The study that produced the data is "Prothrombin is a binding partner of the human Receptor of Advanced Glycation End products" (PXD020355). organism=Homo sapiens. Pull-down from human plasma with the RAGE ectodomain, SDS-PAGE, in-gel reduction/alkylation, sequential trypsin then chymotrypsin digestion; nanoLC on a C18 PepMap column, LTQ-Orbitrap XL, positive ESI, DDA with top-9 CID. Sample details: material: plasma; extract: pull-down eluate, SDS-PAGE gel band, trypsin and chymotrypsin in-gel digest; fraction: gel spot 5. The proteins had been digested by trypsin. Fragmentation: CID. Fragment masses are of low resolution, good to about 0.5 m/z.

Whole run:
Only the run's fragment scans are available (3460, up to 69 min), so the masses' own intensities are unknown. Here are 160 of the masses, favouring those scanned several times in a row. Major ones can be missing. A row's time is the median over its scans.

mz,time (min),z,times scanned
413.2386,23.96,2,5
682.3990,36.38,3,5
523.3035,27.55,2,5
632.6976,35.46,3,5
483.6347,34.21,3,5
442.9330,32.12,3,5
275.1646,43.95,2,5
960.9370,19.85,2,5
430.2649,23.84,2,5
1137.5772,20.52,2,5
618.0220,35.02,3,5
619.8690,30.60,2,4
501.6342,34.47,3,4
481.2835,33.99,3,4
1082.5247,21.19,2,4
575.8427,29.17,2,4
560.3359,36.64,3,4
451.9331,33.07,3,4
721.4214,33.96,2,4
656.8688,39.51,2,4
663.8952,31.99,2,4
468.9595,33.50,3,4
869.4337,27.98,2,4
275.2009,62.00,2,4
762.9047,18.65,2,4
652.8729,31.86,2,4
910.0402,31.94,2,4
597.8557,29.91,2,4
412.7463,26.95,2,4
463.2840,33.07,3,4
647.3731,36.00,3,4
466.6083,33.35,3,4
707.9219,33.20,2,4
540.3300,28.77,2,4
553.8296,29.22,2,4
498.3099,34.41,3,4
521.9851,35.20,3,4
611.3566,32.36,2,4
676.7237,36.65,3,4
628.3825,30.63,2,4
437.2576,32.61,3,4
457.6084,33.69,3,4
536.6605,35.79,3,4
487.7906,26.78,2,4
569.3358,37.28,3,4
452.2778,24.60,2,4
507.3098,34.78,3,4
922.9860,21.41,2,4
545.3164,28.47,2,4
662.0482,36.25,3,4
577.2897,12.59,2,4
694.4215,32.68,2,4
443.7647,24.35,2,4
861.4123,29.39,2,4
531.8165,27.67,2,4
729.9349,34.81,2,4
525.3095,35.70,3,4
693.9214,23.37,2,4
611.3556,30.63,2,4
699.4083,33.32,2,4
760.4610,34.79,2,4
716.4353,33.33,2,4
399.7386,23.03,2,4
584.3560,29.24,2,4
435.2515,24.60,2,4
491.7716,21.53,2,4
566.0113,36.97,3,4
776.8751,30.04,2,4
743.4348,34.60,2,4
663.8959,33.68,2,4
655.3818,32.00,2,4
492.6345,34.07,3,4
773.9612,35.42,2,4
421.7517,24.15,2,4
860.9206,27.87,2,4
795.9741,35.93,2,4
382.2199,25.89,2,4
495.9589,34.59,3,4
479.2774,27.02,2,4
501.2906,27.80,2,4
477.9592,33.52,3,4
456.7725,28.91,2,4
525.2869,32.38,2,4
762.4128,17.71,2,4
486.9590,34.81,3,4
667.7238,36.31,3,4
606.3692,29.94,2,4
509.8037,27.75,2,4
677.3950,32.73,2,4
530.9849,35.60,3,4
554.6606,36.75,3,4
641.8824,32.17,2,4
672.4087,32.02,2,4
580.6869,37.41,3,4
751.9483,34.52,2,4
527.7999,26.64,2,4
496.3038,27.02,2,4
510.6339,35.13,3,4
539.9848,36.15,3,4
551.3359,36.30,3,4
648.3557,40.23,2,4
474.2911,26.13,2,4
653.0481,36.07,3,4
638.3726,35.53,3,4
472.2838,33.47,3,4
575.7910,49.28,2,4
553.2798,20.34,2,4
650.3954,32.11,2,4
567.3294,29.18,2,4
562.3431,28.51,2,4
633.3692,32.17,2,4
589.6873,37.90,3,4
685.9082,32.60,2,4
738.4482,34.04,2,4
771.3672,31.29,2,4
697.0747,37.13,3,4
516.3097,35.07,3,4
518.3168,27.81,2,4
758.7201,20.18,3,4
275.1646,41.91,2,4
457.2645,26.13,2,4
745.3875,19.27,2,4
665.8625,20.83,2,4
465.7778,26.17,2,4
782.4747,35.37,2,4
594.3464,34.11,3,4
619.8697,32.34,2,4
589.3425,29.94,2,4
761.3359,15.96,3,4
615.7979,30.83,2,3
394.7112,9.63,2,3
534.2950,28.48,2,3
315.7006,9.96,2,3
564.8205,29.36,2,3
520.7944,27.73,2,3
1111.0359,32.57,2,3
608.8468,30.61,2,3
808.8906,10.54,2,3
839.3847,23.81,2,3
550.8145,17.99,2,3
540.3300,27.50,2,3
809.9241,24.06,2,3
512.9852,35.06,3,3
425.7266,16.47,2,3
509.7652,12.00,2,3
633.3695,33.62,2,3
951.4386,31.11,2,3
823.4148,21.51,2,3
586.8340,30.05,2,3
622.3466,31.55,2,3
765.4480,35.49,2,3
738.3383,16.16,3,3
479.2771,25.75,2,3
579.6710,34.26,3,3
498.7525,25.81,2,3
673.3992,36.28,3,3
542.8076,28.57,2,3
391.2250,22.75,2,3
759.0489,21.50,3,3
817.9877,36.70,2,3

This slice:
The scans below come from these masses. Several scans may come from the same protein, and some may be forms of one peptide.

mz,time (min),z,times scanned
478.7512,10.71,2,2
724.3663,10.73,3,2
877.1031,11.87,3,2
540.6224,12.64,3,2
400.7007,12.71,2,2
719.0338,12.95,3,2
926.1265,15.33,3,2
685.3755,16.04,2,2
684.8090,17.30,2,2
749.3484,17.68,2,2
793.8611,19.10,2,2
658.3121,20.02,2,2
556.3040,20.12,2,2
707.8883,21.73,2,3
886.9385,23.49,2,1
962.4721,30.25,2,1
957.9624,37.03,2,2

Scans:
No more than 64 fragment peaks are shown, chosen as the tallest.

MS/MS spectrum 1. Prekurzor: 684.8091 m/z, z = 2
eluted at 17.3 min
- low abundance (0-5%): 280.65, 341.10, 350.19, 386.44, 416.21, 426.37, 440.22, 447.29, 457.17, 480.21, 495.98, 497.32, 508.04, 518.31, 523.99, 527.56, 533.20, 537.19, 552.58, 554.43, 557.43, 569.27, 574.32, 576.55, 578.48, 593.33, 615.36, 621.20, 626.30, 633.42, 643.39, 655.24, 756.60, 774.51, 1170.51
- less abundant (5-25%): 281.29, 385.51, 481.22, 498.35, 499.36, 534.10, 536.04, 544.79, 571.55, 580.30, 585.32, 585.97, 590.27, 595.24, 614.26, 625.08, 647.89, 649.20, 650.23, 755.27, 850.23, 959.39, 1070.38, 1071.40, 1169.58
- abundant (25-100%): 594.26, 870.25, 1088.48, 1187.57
Candidates, best first:
1. LGQSLDC[Carbamidomethyl]NAEVY	very high, 99%
Protein: Kininogen-1 (KNG1, P01042)
Assigned peaks:
* 281.29 = y2 or b3-H2O
* 499.36 = b5
* 595.24 = y5
* 614.26 = b6
* 615.36 = b6 isotope
* 755.27 = y6
* 870.25 = y7
* 959.39 = b9
* 1071.40 = b10-NH3
* 1088.48 = b10
* 1169.58 = b11-H2O
* 1187.57 = b11

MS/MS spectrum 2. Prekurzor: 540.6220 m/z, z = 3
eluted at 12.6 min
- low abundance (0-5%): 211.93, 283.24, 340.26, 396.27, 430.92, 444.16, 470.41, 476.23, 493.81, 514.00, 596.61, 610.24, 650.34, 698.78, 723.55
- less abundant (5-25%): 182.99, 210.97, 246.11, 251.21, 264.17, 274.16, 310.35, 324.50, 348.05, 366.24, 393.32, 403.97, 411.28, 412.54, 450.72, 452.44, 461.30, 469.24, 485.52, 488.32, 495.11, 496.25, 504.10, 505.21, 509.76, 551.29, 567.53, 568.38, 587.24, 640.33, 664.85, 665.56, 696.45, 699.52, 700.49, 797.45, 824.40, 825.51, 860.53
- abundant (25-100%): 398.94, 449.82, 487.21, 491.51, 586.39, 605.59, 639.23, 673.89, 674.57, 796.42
Candidates, best first:
1. SWHLDGKPLVPNEK	very high, 99%
Protein: Advanced glycosylation end product-specific receptor (AGER, Q15109)
Assigned peaks:
* 246.11 = a2
* 274.16 = b2
* 393.32 = b3-H2O
* 398.94 = y7++
* 403.97 = b7-H2O++ or y11+++
* 411.28 = b3
* 412.54 = b7++
* 449.82 = y12+++
* 461.30 = b8++
* 469.24 = y4-H2O
* 487.21 = y4
* 488.32 = y4 isotope
* 491.51 = y9++
* 567.53 = b10++
* 586.39 = y5
* 587.24 = y5 isotope
* 605.59 = y11++
* 639.23 = b5
* 640.33 = b5 isotope
* 673.89 = y12++
* 696.45 = b6
* 699.52 = y6
* 700.49 = y6 isotope
* 796.42 = y7
* 797.45 = y7 isotope
* 824.40 = b7
* 825.51 = b7 isotope

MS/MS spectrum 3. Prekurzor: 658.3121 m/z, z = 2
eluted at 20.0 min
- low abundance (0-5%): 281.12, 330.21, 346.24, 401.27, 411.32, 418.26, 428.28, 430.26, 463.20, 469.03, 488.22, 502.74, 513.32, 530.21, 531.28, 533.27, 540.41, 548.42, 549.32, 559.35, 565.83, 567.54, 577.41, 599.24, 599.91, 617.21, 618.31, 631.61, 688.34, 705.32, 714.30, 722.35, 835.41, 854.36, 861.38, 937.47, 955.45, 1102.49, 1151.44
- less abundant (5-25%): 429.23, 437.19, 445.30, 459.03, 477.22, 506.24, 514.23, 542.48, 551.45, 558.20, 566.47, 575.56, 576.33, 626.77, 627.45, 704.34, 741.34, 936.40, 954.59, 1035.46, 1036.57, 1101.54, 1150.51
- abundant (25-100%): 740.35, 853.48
Candidates, best first:
1. VDFTLSSERDF	very high, 99%
Protein: Complement C4-A (C4A, P0C0L4) (or a close relative)
Assigned peaks:
* 281.12 = y2
* 437.19 = y3
* 445.30 = b4-H2O
* 463.20 = b4
* 542.48 = y9-H2O++
* 551.45 = y9++
* 558.20 = b5-H2O
* 559.35 = b5-H2O isotope
* 566.47 = y4
* 567.54 = y4 isotope
* 576.33 = b5
* 577.41 = b5 isotope
* 740.35 = y6
* 741.34 = y6 isotope
* 835.41 = y7-H2O
* 853.48 = y7
* 854.36 = y7 isotope
* 861.38 = b8-H2O
* 936.40 = y8-H2O
* 954.59 = y8
* 955.45 = y8 isotope
* 1035.46 = b9
* 1036.57 = b9 isotope
* 1101.54 = y9
* 1102.49 = y9 isotope
* 1150.51 = b10
* 1151.44 = b10 isotope

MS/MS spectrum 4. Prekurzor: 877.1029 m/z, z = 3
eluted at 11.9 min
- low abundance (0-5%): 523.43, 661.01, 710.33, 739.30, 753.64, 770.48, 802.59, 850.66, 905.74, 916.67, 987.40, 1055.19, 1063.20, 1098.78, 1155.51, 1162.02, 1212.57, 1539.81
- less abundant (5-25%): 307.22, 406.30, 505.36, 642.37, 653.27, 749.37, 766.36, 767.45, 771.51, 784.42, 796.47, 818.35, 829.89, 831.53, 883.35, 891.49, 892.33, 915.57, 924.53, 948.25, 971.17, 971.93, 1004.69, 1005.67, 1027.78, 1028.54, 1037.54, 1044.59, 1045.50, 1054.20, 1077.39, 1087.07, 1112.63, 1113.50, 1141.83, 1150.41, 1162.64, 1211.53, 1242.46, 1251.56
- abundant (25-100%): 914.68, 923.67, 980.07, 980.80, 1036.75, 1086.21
Candidates, best first:
1. AATSQVLLPSKDVM[Oxidation]QGTDEHVVC[Carbamidomethyl]K	very high, 99%
Protein: Immunoglobulin heavy constant mu (IGHM, P01871)
Assigned peaks:
* 307.22 = y2
* 406.30 = y3
* 505.36 = y4
* 642.37 = y5
* 771.51 = y6
* 784.42 = b8 or b15-H2O++
* 829.89 = y22+++
* 831.53 = y14++
* 914.68 = y16-H2O++
* 923.67 = y16++
* 971.17 = y17-H2O++
* 980.07 = y17++
* 987.40 = y8
* 1027.78 = y18-H2O++
* 1036.75 = y18++
* 1044.59 = y9
* 1045.50 = y9 isotope
* 1054.20 = b20-H2O++
* 1063.20 = b20++
* 1086.21 = y19++
* 1112.63 = b21++
* 1150.41 = y20++
* 1155.51 = y10-NH3
* 1242.46 = b23++

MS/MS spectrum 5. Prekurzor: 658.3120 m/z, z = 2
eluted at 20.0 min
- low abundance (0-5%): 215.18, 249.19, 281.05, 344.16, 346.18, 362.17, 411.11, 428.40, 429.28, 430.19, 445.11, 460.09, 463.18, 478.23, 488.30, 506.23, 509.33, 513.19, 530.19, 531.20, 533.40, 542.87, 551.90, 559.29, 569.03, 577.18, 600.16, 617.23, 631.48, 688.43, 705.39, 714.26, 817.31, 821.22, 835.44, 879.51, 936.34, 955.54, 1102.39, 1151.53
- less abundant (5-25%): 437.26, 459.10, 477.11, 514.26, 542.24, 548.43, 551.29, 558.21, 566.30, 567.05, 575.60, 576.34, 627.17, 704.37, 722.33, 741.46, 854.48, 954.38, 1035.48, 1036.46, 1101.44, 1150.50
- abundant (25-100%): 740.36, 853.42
The same precursor as scan 3 and at about the same time. The peaks in common include that scan's y2, y3, y4, y6, y7, y8, y9 and y9++.
Candidates, best first:
1. VDFTLSSERDF	very high, 99%
Protein: Complement C4-A (C4A, P0C0L4) (or a close relative)
Assigned peaks:
* 215.18 = b2
* 281.05 = y2
* 344.16 = b3-H2O
* 362.17 = b3
* 437.26 = y3
* 445.11 = b4-H2O
* 463.18 = b4
* 542.24 = y9-H2O++
* 551.29 = y9++
* 558.21 = b5-H2O
* 559.29 = b5-H2O isotope
* 566.30 = y4
* 576.34 = b5
* 577.18 = b5 isotope
* 740.36 = y6
* 741.46 = y6 isotope
* 835.44 = y7-H2O
* 853.42 = y7
* 854.48 = y7 isotope
* 879.51 = b8
* 936.34 = y8-H2O
* 954.38 = y8
* 955.54 = y8 isotope
* 1035.48 = b9
* 1036.46 = b9 isotope
* 1101.44 = y9
* 1102.39 = y9 isotope
* 1150.50 = b10
* 1151.53 = b10 isotope

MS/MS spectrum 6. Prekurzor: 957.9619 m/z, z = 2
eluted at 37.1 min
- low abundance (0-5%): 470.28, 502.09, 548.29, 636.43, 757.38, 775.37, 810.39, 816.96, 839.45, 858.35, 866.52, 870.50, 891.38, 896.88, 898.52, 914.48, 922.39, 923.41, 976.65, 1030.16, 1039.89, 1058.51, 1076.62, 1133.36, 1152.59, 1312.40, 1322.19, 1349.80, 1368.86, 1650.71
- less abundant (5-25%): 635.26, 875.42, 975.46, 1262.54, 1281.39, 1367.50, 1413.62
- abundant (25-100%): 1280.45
Candidates, best first:
1. ESATITC[Carbamidomethyl]LVTGFSPADVF	very high, 99%
Protein: Immunoglobulin heavy constant mu (IGHM, P01871) (or a close relative)
Assigned peaks:
* 635.26 = y6
* 636.43 = y6 isotope
* 839.45 = y8
* 922.39 = y9-H2O
* 923.41 = y9-H2O isotope
* 975.46 = b9
* 976.65 = b9 isotope
* 1262.54 = b12-H2O
* 1280.45 = b12
* 1281.39 = b12 isotope
* 1367.50 = b13
* 1413.62 = y13

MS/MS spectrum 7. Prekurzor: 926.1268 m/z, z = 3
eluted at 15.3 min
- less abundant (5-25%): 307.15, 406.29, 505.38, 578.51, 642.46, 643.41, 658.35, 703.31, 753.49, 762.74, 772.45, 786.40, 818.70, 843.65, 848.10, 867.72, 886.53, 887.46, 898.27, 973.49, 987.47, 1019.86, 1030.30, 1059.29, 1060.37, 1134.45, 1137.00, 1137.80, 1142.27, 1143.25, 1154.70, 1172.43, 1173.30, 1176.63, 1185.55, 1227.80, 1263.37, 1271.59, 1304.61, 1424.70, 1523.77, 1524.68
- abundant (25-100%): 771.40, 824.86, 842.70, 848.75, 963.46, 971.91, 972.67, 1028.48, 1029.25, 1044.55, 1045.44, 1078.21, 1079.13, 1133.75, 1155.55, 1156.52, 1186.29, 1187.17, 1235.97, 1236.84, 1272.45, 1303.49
Against scan 4, the neutral mass is about 147.07 Da heavier. Shared peaks include that scan's y2, y3, y4, y5, y6 and y8. Shifted by that mass, divided by the ion's charge: that scan's b20++ to 1137.00 (b21++ here), b21++ to 1186.29 (b22++ here).
Candidates, best first:
1. YAATSQVLLPSKDVMQGTDEHVVC[Carbamidomethyl]K	very high, 99%
Protein: Immunoglobulin heavy constant mu (IGHM, P01871)
Assigned peaks:
* 307.15 = y2
* 406.29 = y3
* 505.38 = y4
* 578.51 = y15+++
* 642.46 = y5
* 703.31 = b7-H2O
* 771.40 = y6
* 772.45 = y6 isotope
* 886.53 = y7 or b17-H2O++
* 971.91 = y17++
* 987.47 = y8
* 1028.48 = y18++
* 1044.55 = y9 or b10
* 1078.21 = y19++
* 1137.00 = b21++
* 1142.27 = y20++
* 1155.55 = y10-NH3
* 1156.52 = y10-NH3 isotope
* 1172.43 = y10
* 1173.30 = y10 isotope
* 1185.55 = y21++
* 1186.29 = b22++
* 1235.97 = y22++ or b23++
* 1271.59 = y23++
* 1303.49 = y11
* 1304.61 = y11 isotope

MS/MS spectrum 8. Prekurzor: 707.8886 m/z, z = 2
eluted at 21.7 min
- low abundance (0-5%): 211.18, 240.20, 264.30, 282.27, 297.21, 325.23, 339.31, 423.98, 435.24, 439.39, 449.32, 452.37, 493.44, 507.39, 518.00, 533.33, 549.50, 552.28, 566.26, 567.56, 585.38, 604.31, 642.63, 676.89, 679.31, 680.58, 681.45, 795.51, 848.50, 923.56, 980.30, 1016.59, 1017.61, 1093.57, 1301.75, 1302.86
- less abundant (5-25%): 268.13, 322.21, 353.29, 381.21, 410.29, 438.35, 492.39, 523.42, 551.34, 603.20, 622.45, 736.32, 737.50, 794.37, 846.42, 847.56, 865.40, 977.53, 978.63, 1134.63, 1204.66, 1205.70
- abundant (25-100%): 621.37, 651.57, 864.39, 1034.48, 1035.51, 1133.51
Candidates, best first:
1. LPAVGIQDEGIFR	very high, 99%
Protein: Advanced glycosylation end product-specific receptor (AGER, Q15109)
Assigned peaks:
* 211.18 = b2
* 282.27 = b3
* 322.21 = y2
* 353.29 = a4
* 381.21 = b4
* 410.29 = a5
* 435.24 = y3
* 438.35 = b5
* 439.39 = b5 isotope
* 492.39 = y4
* 493.44 = y4 isotope
* 523.42 = a6
* 533.33 = b6-H2O
* 551.34 = b6
* 552.28 = b6 isotope
* 621.37 = y5
* 622.45 = y5 isotope
* 651.57 = y12++
* 679.31 = b7
* 736.32 = y6
* 737.50 = y6 isotope
* 794.37 = b8
* 795.51 = b8 isotope
* 846.42 = y7-H2O
* 864.39 = y7
* 865.40 = y7 isotope
* 923.56 = b9
* 977.53 = y8
* 978.63 = y8 isotope
* 1017.61 = y9-NH3
* 1034.48 = y9
* 1035.51 = y9 isotope
* 1093.57 = b11
* 1133.51 = y10
* 1134.63 = y10 isotope
* 1204.66 = y11
* 1205.70 = y11 isotope

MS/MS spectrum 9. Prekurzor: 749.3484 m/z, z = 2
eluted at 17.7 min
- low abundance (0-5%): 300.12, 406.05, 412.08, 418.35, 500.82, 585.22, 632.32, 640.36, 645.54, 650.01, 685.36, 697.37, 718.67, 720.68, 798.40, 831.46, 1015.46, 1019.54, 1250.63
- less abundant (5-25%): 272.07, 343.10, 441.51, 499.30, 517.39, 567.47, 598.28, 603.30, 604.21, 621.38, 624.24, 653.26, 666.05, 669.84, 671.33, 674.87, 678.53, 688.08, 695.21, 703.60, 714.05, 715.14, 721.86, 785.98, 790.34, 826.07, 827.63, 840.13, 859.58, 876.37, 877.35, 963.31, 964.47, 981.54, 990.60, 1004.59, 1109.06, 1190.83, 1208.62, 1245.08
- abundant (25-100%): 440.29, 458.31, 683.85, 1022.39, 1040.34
Candidates, best first:
1. VGTC[Carbamidomethyl]VSEGSYPAGTL	very high, 99%
Protein: Advanced glycosylation end product-specific receptor (AGER, Q15109)
Assigned peaks:
* 418.35 = b4
* 440.29 = y5-H2O
* 458.31 = y5
* 499.30 = b5-H2O
* 517.39 = b5
* 603.30 = y6-H2O
* 604.21 = b6
* 621.38 = y6
* 790.34 = b8
* 859.58 = b9-H2O
* 876.37 = y9-H2O
* 877.35 = b9
* 981.54 = y10
* 1022.39 = b10-H2O
* 1040.34 = b10
* 1208.62 = b12

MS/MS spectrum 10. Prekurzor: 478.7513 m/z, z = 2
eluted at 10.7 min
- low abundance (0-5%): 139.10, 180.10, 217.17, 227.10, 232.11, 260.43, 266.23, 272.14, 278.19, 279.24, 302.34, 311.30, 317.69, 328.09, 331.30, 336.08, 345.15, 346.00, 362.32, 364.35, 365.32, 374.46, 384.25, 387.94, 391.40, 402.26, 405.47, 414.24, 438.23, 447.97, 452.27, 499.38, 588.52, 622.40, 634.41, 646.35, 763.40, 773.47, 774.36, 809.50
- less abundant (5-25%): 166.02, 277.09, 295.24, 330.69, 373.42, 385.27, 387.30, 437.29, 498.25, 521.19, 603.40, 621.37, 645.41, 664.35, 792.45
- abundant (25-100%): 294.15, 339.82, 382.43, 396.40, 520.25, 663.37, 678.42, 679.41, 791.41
Candidates, best first:
1. RHPETGLF	very high, 99%
Protein: Advanced glycosylation end product-specific receptor (AGER, Q15109)
Assigned peaks:
* 166.02 = y1
* 266.23 = a2
* 277.09 = b2-NH3
* 279.24 = y2
* 294.15 = b2
* 330.69 = b6-H2O++
* 336.08 = y3
* 339.82 = b6++
* 387.30 = b7-H2O++
* 396.40 = b7++
* 437.29 = y4
* 438.23 = y4 isotope
* 520.25 = b4
* 521.19 = b4 isotope
* 603.40 = b5-H2O
* 621.37 = b5
* 622.40 = b5 isotope
* 645.41 = y6-H2O
* 646.35 = y6-H2O isotope
* 663.37 = y6
* 664.35 = y6 isotope
* 678.42 = b6
* 679.41 = b6 isotope
* 773.47 = b7-H2O
* 791.41 = b7
* 792.45 = b7 isotope

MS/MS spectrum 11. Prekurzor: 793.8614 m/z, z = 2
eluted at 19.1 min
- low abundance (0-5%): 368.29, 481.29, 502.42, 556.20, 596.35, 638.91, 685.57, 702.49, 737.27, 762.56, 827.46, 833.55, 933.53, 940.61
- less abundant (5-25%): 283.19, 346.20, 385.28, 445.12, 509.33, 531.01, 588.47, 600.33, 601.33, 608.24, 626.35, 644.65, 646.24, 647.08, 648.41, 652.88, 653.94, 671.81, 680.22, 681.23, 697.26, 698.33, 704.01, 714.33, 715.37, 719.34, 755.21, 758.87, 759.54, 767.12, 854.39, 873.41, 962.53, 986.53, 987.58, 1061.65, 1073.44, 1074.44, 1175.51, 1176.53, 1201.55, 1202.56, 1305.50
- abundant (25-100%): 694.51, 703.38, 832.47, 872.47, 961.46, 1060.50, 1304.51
Candidates, best first:
1. RPC[Carbamidomethyl]FSALEVDETY	very high, 99%
Protein: Albumin (ALB, P02768)
Assigned peaks:
* 283.19 = y2
* 588.47 = b10++
* 608.24 = y5-H2O
* 626.35 = y5
* 648.41 = b5
* 652.88 = b11++
* 694.51 = b12-H2O++
* 703.38 = b12++
* 719.34 = b6
* 737.27 = y6-H2O
* 832.47 = b7
* 833.55 = b7 isotope
* 933.53 = a8
* 961.46 = b8
* 962.53 = b8 isotope
* 1060.50 = b9
* 1061.65 = b9 isotope
* 1175.51 = b10
* 1176.53 = b10 isotope
* 1304.51 = b11
* 1305.50 = b11 isotope

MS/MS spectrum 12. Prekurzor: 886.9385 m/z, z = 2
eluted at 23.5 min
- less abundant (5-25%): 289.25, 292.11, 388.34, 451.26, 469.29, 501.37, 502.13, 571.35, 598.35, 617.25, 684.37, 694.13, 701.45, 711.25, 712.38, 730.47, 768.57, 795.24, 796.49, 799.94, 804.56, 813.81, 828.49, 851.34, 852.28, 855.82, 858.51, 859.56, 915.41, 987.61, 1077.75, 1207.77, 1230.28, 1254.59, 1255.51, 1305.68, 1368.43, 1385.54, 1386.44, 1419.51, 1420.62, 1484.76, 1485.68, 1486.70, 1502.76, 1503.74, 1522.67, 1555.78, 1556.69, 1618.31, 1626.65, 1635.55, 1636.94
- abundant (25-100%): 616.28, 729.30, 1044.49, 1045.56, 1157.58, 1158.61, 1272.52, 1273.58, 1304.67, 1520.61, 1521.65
Candidates, best first:
1. HDTDFLGEELDIVAAK	very high, 99%
Protein: Coagulation factor XI (F11, P03951)
Assigned peaks:
* 289.25 = y3
* 388.34 = y4
* 451.26 = b4-H2O
* 469.29 = b4
* 501.37 = y5
* 598.35 = b5-H2O or y6-H2O
* 616.28 = y6 or b5
* 711.25 = b6-H2O
* 712.38 = b6-H2O isotope
* 729.30 = b6 or y7
* 813.81 = b15++
* 858.51 = y8
* 859.56 = y8 isotope
* 915.41 = b8
* 987.61 = y9
* 1044.49 = y10
* 1045.56 = y10 isotope
* 1157.58 = y11
* 1158.61 = y11 isotope
* 1254.59 = b11-H2O
* 1255.51 = b11-H2O isotope
* 1272.52 = b11
* 1273.58 = b11 isotope
* 1304.67 = y12
* 1305.68 = y12 isotope
* 1385.54 = b12
* 1386.44 = b12 isotope
* 1419.51 = y13
* 1420.62 = y13 isotope
* 1484.76 = b13
* 1485.68 = b13 isotope
* 1502.76 = y14-H2O
* 1503.74 = y14-NH3
* 1520.61 = y14
* 1521.65 = y14 isotope
* 1555.78 = b14
* 1556.69 = b14 isotope
* 1626.65 = b15
* 1635.55 = y15

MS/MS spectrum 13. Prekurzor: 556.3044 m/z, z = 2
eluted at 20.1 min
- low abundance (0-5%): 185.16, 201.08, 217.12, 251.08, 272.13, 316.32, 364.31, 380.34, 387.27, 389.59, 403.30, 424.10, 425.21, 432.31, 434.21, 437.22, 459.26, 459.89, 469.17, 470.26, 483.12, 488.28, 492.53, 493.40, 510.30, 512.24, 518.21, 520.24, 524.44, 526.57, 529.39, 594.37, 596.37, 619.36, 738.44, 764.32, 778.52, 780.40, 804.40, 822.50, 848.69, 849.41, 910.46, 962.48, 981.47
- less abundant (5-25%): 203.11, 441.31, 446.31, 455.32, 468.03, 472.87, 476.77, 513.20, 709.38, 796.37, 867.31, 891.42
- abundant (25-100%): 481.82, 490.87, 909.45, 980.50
Candidates, best first:
1. LHLETDSLAL	very high, 99%
Protein: Complement C4-A (C4A, P0C0L4) (or a close relative)
Assigned peaks:
* 203.11 = y2
* 446.31 = b8-H2O++
* 455.32 = b8++
* 481.82 = b9-H2O++
* 490.87 = b9++ or y9-H2O++
* 493.40 = b4
* 594.37 = b5
* 619.36 = y6
* 709.38 = b6
* 796.37 = b7
* 891.42 = b8-H2O
* 909.45 = b8
* 910.46 = b8 isotope
* 962.48 = b9-H2O
* 980.50 = b9
* 981.47 = b9 isotope

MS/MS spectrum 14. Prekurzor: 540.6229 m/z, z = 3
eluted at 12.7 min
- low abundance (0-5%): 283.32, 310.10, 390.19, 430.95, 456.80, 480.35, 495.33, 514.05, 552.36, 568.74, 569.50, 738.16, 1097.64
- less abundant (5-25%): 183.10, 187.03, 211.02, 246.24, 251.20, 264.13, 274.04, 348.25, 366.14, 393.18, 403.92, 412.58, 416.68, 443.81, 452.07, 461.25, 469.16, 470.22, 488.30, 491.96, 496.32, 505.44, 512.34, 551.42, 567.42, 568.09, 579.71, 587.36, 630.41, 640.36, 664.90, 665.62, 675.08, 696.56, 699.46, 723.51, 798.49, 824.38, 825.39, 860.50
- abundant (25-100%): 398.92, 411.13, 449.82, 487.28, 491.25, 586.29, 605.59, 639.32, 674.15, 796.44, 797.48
Same precursor as scan 2 and at about the same time. Recurring here: scan 2's y5, y6, y7, y7++, y9++, y11++, y12++ and y12+++.
Candidates, best first:
1. SWHLDGKPLVPNEK	very high, 99%
Protein: Advanced glycosylation end product-specific receptor (AGER, Q15109)
Assigned peaks:
* 274.04 = b2
* 390.19 = y3
* 393.18 = b3-H2O
* 398.92 = y7++
* 403.92 = b7-H2O++ or y11+++
* 411.13 = b3
* 412.58 = b7++
* 449.82 = y12+++
* 461.25 = b8++
* 469.16 = y4-H2O
* 470.22 = y4-NH3
* 487.28 = y4
* 488.30 = y4 isotope
* 491.25 = y9++
* 567.42 = b10++
* 586.29 = y5
* 587.36 = y5 isotope
* 605.59 = y11++
* 639.32 = b5
* 640.36 = b5 isotope
* 674.15 = y12++
* 699.46 = y6
* 796.44 = y7
* 797.48 = y7 isotope
* 824.38 = b7
* 825.39 = b7 isotope

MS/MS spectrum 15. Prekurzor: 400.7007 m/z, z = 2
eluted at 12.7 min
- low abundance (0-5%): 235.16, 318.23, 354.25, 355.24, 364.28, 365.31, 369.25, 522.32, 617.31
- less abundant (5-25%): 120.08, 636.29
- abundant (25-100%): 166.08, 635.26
Against scan 10, the neutral mass is about 156.10 Da lighter. Shared peaks include scan 10's y1. Shifted by that mass: scan 10's b4 to 364.28 (b3 here), b6 to 522.32 (b5 here), b7 to 635.26 (b6 here).
Candidates, best first:
1. HPETGLF	very high, 98%
Protein: Advanced glycosylation end product-specific receptor (AGER, Q15109)
Assigned peaks:
* 120.08 = imm F
* 166.08 = y1
* 235.16 = b2
* 318.23 = y3-H2O
* 364.28 = b3
* 522.32 = b5
* 617.31 = b6-H2O
* 635.26 = b6
* 636.29 = b6 isotope

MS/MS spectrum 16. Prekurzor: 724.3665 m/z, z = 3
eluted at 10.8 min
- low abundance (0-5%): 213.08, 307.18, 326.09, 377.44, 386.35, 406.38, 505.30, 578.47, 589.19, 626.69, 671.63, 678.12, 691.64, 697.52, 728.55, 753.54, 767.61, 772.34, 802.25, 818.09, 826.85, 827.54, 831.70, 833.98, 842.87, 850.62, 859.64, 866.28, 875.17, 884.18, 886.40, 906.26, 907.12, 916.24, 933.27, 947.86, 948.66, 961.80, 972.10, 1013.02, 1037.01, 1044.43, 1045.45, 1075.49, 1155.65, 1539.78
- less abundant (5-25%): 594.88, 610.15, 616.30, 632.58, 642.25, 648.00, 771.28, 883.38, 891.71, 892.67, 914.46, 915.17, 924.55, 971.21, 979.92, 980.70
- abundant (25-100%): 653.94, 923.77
Compared with scan 4, the neutral mass is about 458.21 Da lighter. Shared peaks include scan 4's y2, y5, y6, y9, y16++ and y17++. Moved by the same mass, divided by the ion's charge: scan 4's b21++ to 883.38 (b16++ here), b23++ to 1013.02 (b18++ here).
Candidates, best first:
1. VLLPSKDVM[Oxidation]QGTDEHVVC[Carbamidomethyl]K	very high, 99%
Protein: Immunoglobulin heavy constant mu (IGHM, P01871)
Assigned peaks:
* 213.08 = b2
* 307.18 = y2
* 616.30 = y16+++ or b17-H2O+++
* 642.25 = y5
* 653.94 = y17+++
* 771.28 = y6
* 772.34 = y6 isotope
* 883.38 = b16++
* 886.40 = y7
* 914.46 = y16-H2O++
* 923.77 = y16++
* 933.27 = b17++
* 979.92 = y17++
* 1013.02 = b18++
* 1044.43 = y9
* 1045.45 = y9 isotope

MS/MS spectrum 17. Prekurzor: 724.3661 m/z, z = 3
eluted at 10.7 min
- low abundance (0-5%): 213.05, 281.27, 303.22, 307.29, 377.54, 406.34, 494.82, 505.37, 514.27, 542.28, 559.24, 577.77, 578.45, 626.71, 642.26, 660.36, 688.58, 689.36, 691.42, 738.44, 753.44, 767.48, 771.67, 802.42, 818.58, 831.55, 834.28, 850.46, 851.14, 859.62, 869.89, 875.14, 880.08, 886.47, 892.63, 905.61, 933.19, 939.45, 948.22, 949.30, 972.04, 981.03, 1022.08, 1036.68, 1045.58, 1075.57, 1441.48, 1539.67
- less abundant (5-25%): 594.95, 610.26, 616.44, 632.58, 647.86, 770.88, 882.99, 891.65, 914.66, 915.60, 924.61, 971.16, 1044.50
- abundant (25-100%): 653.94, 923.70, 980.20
Same precursor as scan 16 and at about the same time. Shared peaks include scan 16's b17++, y2, y5, y7, y9, y16++, y17++ and y17+++.
Candidates, best first:
1. VLLPSKDVM[Oxidation]QGTDEHVVC[Carbamidomethyl]K	very high, 99%
Protein: Immunoglobulin heavy constant mu (IGHM, P01871)
Assigned peaks:
* 307.29 = y2
* 406.34 = y3
* 505.37 = y4
* 610.26 = y16-H2O+++
* 616.44 = y16+++ or b17-H2O+++
* 642.26 = y5
* 653.94 = y17+++
* 767.48 = y13++
* 831.55 = y14++
* 886.47 = y7
* 914.66 = y16-H2O++
* 923.70 = y16++
* 933.19 = b17++
* 971.16 = y17-H2O++
* 980.20 = y17++
* 1044.50 = y9
* 1045.58 = y9 isotope

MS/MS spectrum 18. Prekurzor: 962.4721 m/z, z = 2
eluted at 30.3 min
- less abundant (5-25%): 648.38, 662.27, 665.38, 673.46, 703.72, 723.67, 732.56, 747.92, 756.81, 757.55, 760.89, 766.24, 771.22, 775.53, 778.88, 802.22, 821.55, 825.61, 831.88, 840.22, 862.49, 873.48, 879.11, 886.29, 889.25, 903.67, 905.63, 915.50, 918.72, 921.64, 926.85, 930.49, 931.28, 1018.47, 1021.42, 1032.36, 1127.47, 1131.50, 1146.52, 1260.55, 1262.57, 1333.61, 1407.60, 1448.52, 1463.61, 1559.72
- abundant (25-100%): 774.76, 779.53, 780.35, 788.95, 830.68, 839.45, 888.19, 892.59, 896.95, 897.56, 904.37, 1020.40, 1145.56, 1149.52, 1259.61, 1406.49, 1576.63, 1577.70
Candidates, best first:
1. AEFQDALEKLNM[Oxidation]GITDL	very high, 99%
Protein: Complement C4-A (C4A, P0C0L4) (or a close relative)
Assigned peaks:
* 662.27 = b6
* 665.38 = y6
* 779.53 = y7
* 788.95 = y14++ or b14++
* 839.45 = b15++
* 862.49 = y15++
* 886.29 = b8-H2O
* 896.95 = b16++
* 904.37 = b8
* 926.85 = y16++
* 1020.40 = y9
* 1021.42 = y9 isotope
* 1032.36 = b9
* 1127.47 = b10-H2O
* 1131.50 = y10-H2O
* 1145.56 = b10
* 1146.52 = b10 isotope
* 1149.52 = y10
* 1259.61 = b11
* 1260.55 = b11 isotope
* 1262.57 = y11
* 1333.61 = y12
* 1406.49 = b12
* 1407.60 = b12 isotope
* 1448.52 = y13
* 1463.61 = b13
* 1559.72 = b14-NH3 or y14-NH3
* 1576.63 = y14
* 1577.70 = y14 isotope

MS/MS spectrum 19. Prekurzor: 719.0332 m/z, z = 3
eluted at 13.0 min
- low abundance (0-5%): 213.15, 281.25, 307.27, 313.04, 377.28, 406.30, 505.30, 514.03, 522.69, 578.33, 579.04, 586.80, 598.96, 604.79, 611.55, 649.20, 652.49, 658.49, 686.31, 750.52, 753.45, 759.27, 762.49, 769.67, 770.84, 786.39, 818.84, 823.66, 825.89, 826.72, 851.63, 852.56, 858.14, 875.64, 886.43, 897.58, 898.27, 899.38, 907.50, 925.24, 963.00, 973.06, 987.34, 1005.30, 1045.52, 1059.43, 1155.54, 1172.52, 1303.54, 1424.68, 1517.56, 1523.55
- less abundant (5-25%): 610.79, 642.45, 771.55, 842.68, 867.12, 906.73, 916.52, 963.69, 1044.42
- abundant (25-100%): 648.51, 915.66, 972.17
Relative to scan 17, this peptide measures about 16.00 Da lighter. Recurring here: scan 17's y2, y3, y4, y5, y7 and y9. Moved by the same mass, divided by the ion's charge: that scan's b17++ to 925.24, y14++ to 823.66, y16++ to 915.66, y17++ to 972.17, y17+++ to 648.51.
Candidates, best first:
1. VLLPSKDVMQGTDEHVVC[Carbamidomethyl]K	very high, 99%
Protein: Immunoglobulin heavy constant mu (IGHM, P01871)
Assigned peaks:
* 213.15 = b2
* 307.27 = y2
* 406.30 = y3
* 505.30 = y4
* 610.79 = y16+++
* 642.45 = y5
* 648.51 = y17+++
* 771.55 = y6
* 823.66 = y14++
* 852.56 = b8
* 875.64 = b16++
* 886.43 = y7
* 906.73 = y16-H2O++
* 915.66 = y16++
* 925.24 = b17++
* 972.17 = y17++
* 987.34 = y8
* 1005.30 = b18++
* 1044.42 = y9
* 1045.52 = y9 isotope
* 1172.52 = y10
* 1303.54 = y11

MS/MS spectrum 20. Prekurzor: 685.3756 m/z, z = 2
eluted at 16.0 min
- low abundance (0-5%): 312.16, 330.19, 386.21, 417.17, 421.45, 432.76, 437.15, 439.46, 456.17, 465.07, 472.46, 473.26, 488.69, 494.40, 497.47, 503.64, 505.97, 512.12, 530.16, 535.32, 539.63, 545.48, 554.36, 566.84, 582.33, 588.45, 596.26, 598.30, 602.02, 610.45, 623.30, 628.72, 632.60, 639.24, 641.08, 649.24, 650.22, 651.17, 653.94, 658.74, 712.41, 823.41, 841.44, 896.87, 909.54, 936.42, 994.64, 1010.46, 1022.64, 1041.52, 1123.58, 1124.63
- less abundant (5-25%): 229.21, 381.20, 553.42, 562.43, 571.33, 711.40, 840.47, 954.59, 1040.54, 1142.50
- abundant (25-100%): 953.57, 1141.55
Candidates, best first:
1. VNRNNLELSTPL	very high, 99%
Protein: Vitamin K-dependent protein S (PROS1, P07225)
Assigned peaks:
* 229.21 = y2
* 330.19 = y3
* 562.43 = b10-H2O++
* 571.33 = b10++
* 598.30 = b5
* 711.40 = b6
* 712.41 = b6 isotope
* 840.47 = b7
* 841.44 = b7 isotope
* 953.57 = b8
* 954.59 = b8 isotope
* 1040.54 = b9
* 1041.52 = b9 isotope
* 1123.58 = b10-H2O
* 1141.55 = b10
* 1142.50 = b10 isotope

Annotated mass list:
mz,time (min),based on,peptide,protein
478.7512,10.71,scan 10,RHPETGLF,AGER
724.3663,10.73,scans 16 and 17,VLLPSKDVM[Oxidation]QGTDEHVVC[Carbamidomethyl]K,IGHM
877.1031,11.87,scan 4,AATSQVLLPSKDVM[Oxidation]QGTDEHVVC[Carbamidomethyl]K,IGHM
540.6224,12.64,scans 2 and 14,SWHLDGKPLVPNEK,AGER
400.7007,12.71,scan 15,HPETGLF,AGER
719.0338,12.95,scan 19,VLLPSKDVMQGTDEHVVC[Carbamidomethyl]K,IGHM
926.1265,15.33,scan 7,YAATSQVLLPSKDVMQGTDEHVVC[Carbamidomethyl]K,IGHM
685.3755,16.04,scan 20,VNRNNLELSTPL,PROS1
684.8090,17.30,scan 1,LGQSLDC[Carbamidomethyl]NAEVY,KNG1
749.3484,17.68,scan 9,VGTC[Carbamidomethyl]VSEGSYPAGTL,AGER
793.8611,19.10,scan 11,RPC[Carbamidomethyl]FSALEVDETY,ALB
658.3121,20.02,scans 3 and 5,VDFTLSSERDF,C4A (or a close relative)
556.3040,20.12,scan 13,LHLETDSLAL,C4A (or a close relative)
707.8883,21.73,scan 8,LPAVGIQDEGIFR,AGER
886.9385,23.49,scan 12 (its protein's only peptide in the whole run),HDTDFLGEELDIVAAK,F11 (rests on one peptide)
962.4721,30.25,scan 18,AEFQDALEKLNM[Oxidation]GITDL,C4A (or a close relative)
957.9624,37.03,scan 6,ESATITC[Carbamidomethyl]LVTGFSPADVF,IGHM (or a close relative)

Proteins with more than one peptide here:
- Scans 2, 8, 9, 10, 14 and 15: 5 peptides of Advanced glycosylation end product-specific receptor (AGER, Q15109). These scans cover residues 86-98, 141-169 and 179-186 of its 404 residues.
- Scans 3, 5, 13 and 18: 3 peptides of Complement C4-A (C4A, P0C0L4). These scans cover residues 72-82, 317-333 and 589-598 of its 1744 residues. Each could also come from a close relative.
- Scans 4, 6, 7, 16, 17 and 19: 4 peptides of Immunoglobulin heavy constant mu (IGHM, P01871). These scans cover residues 65-89 and 345-362 of its 474 residues. 1 of the peptides could also come from a close relative.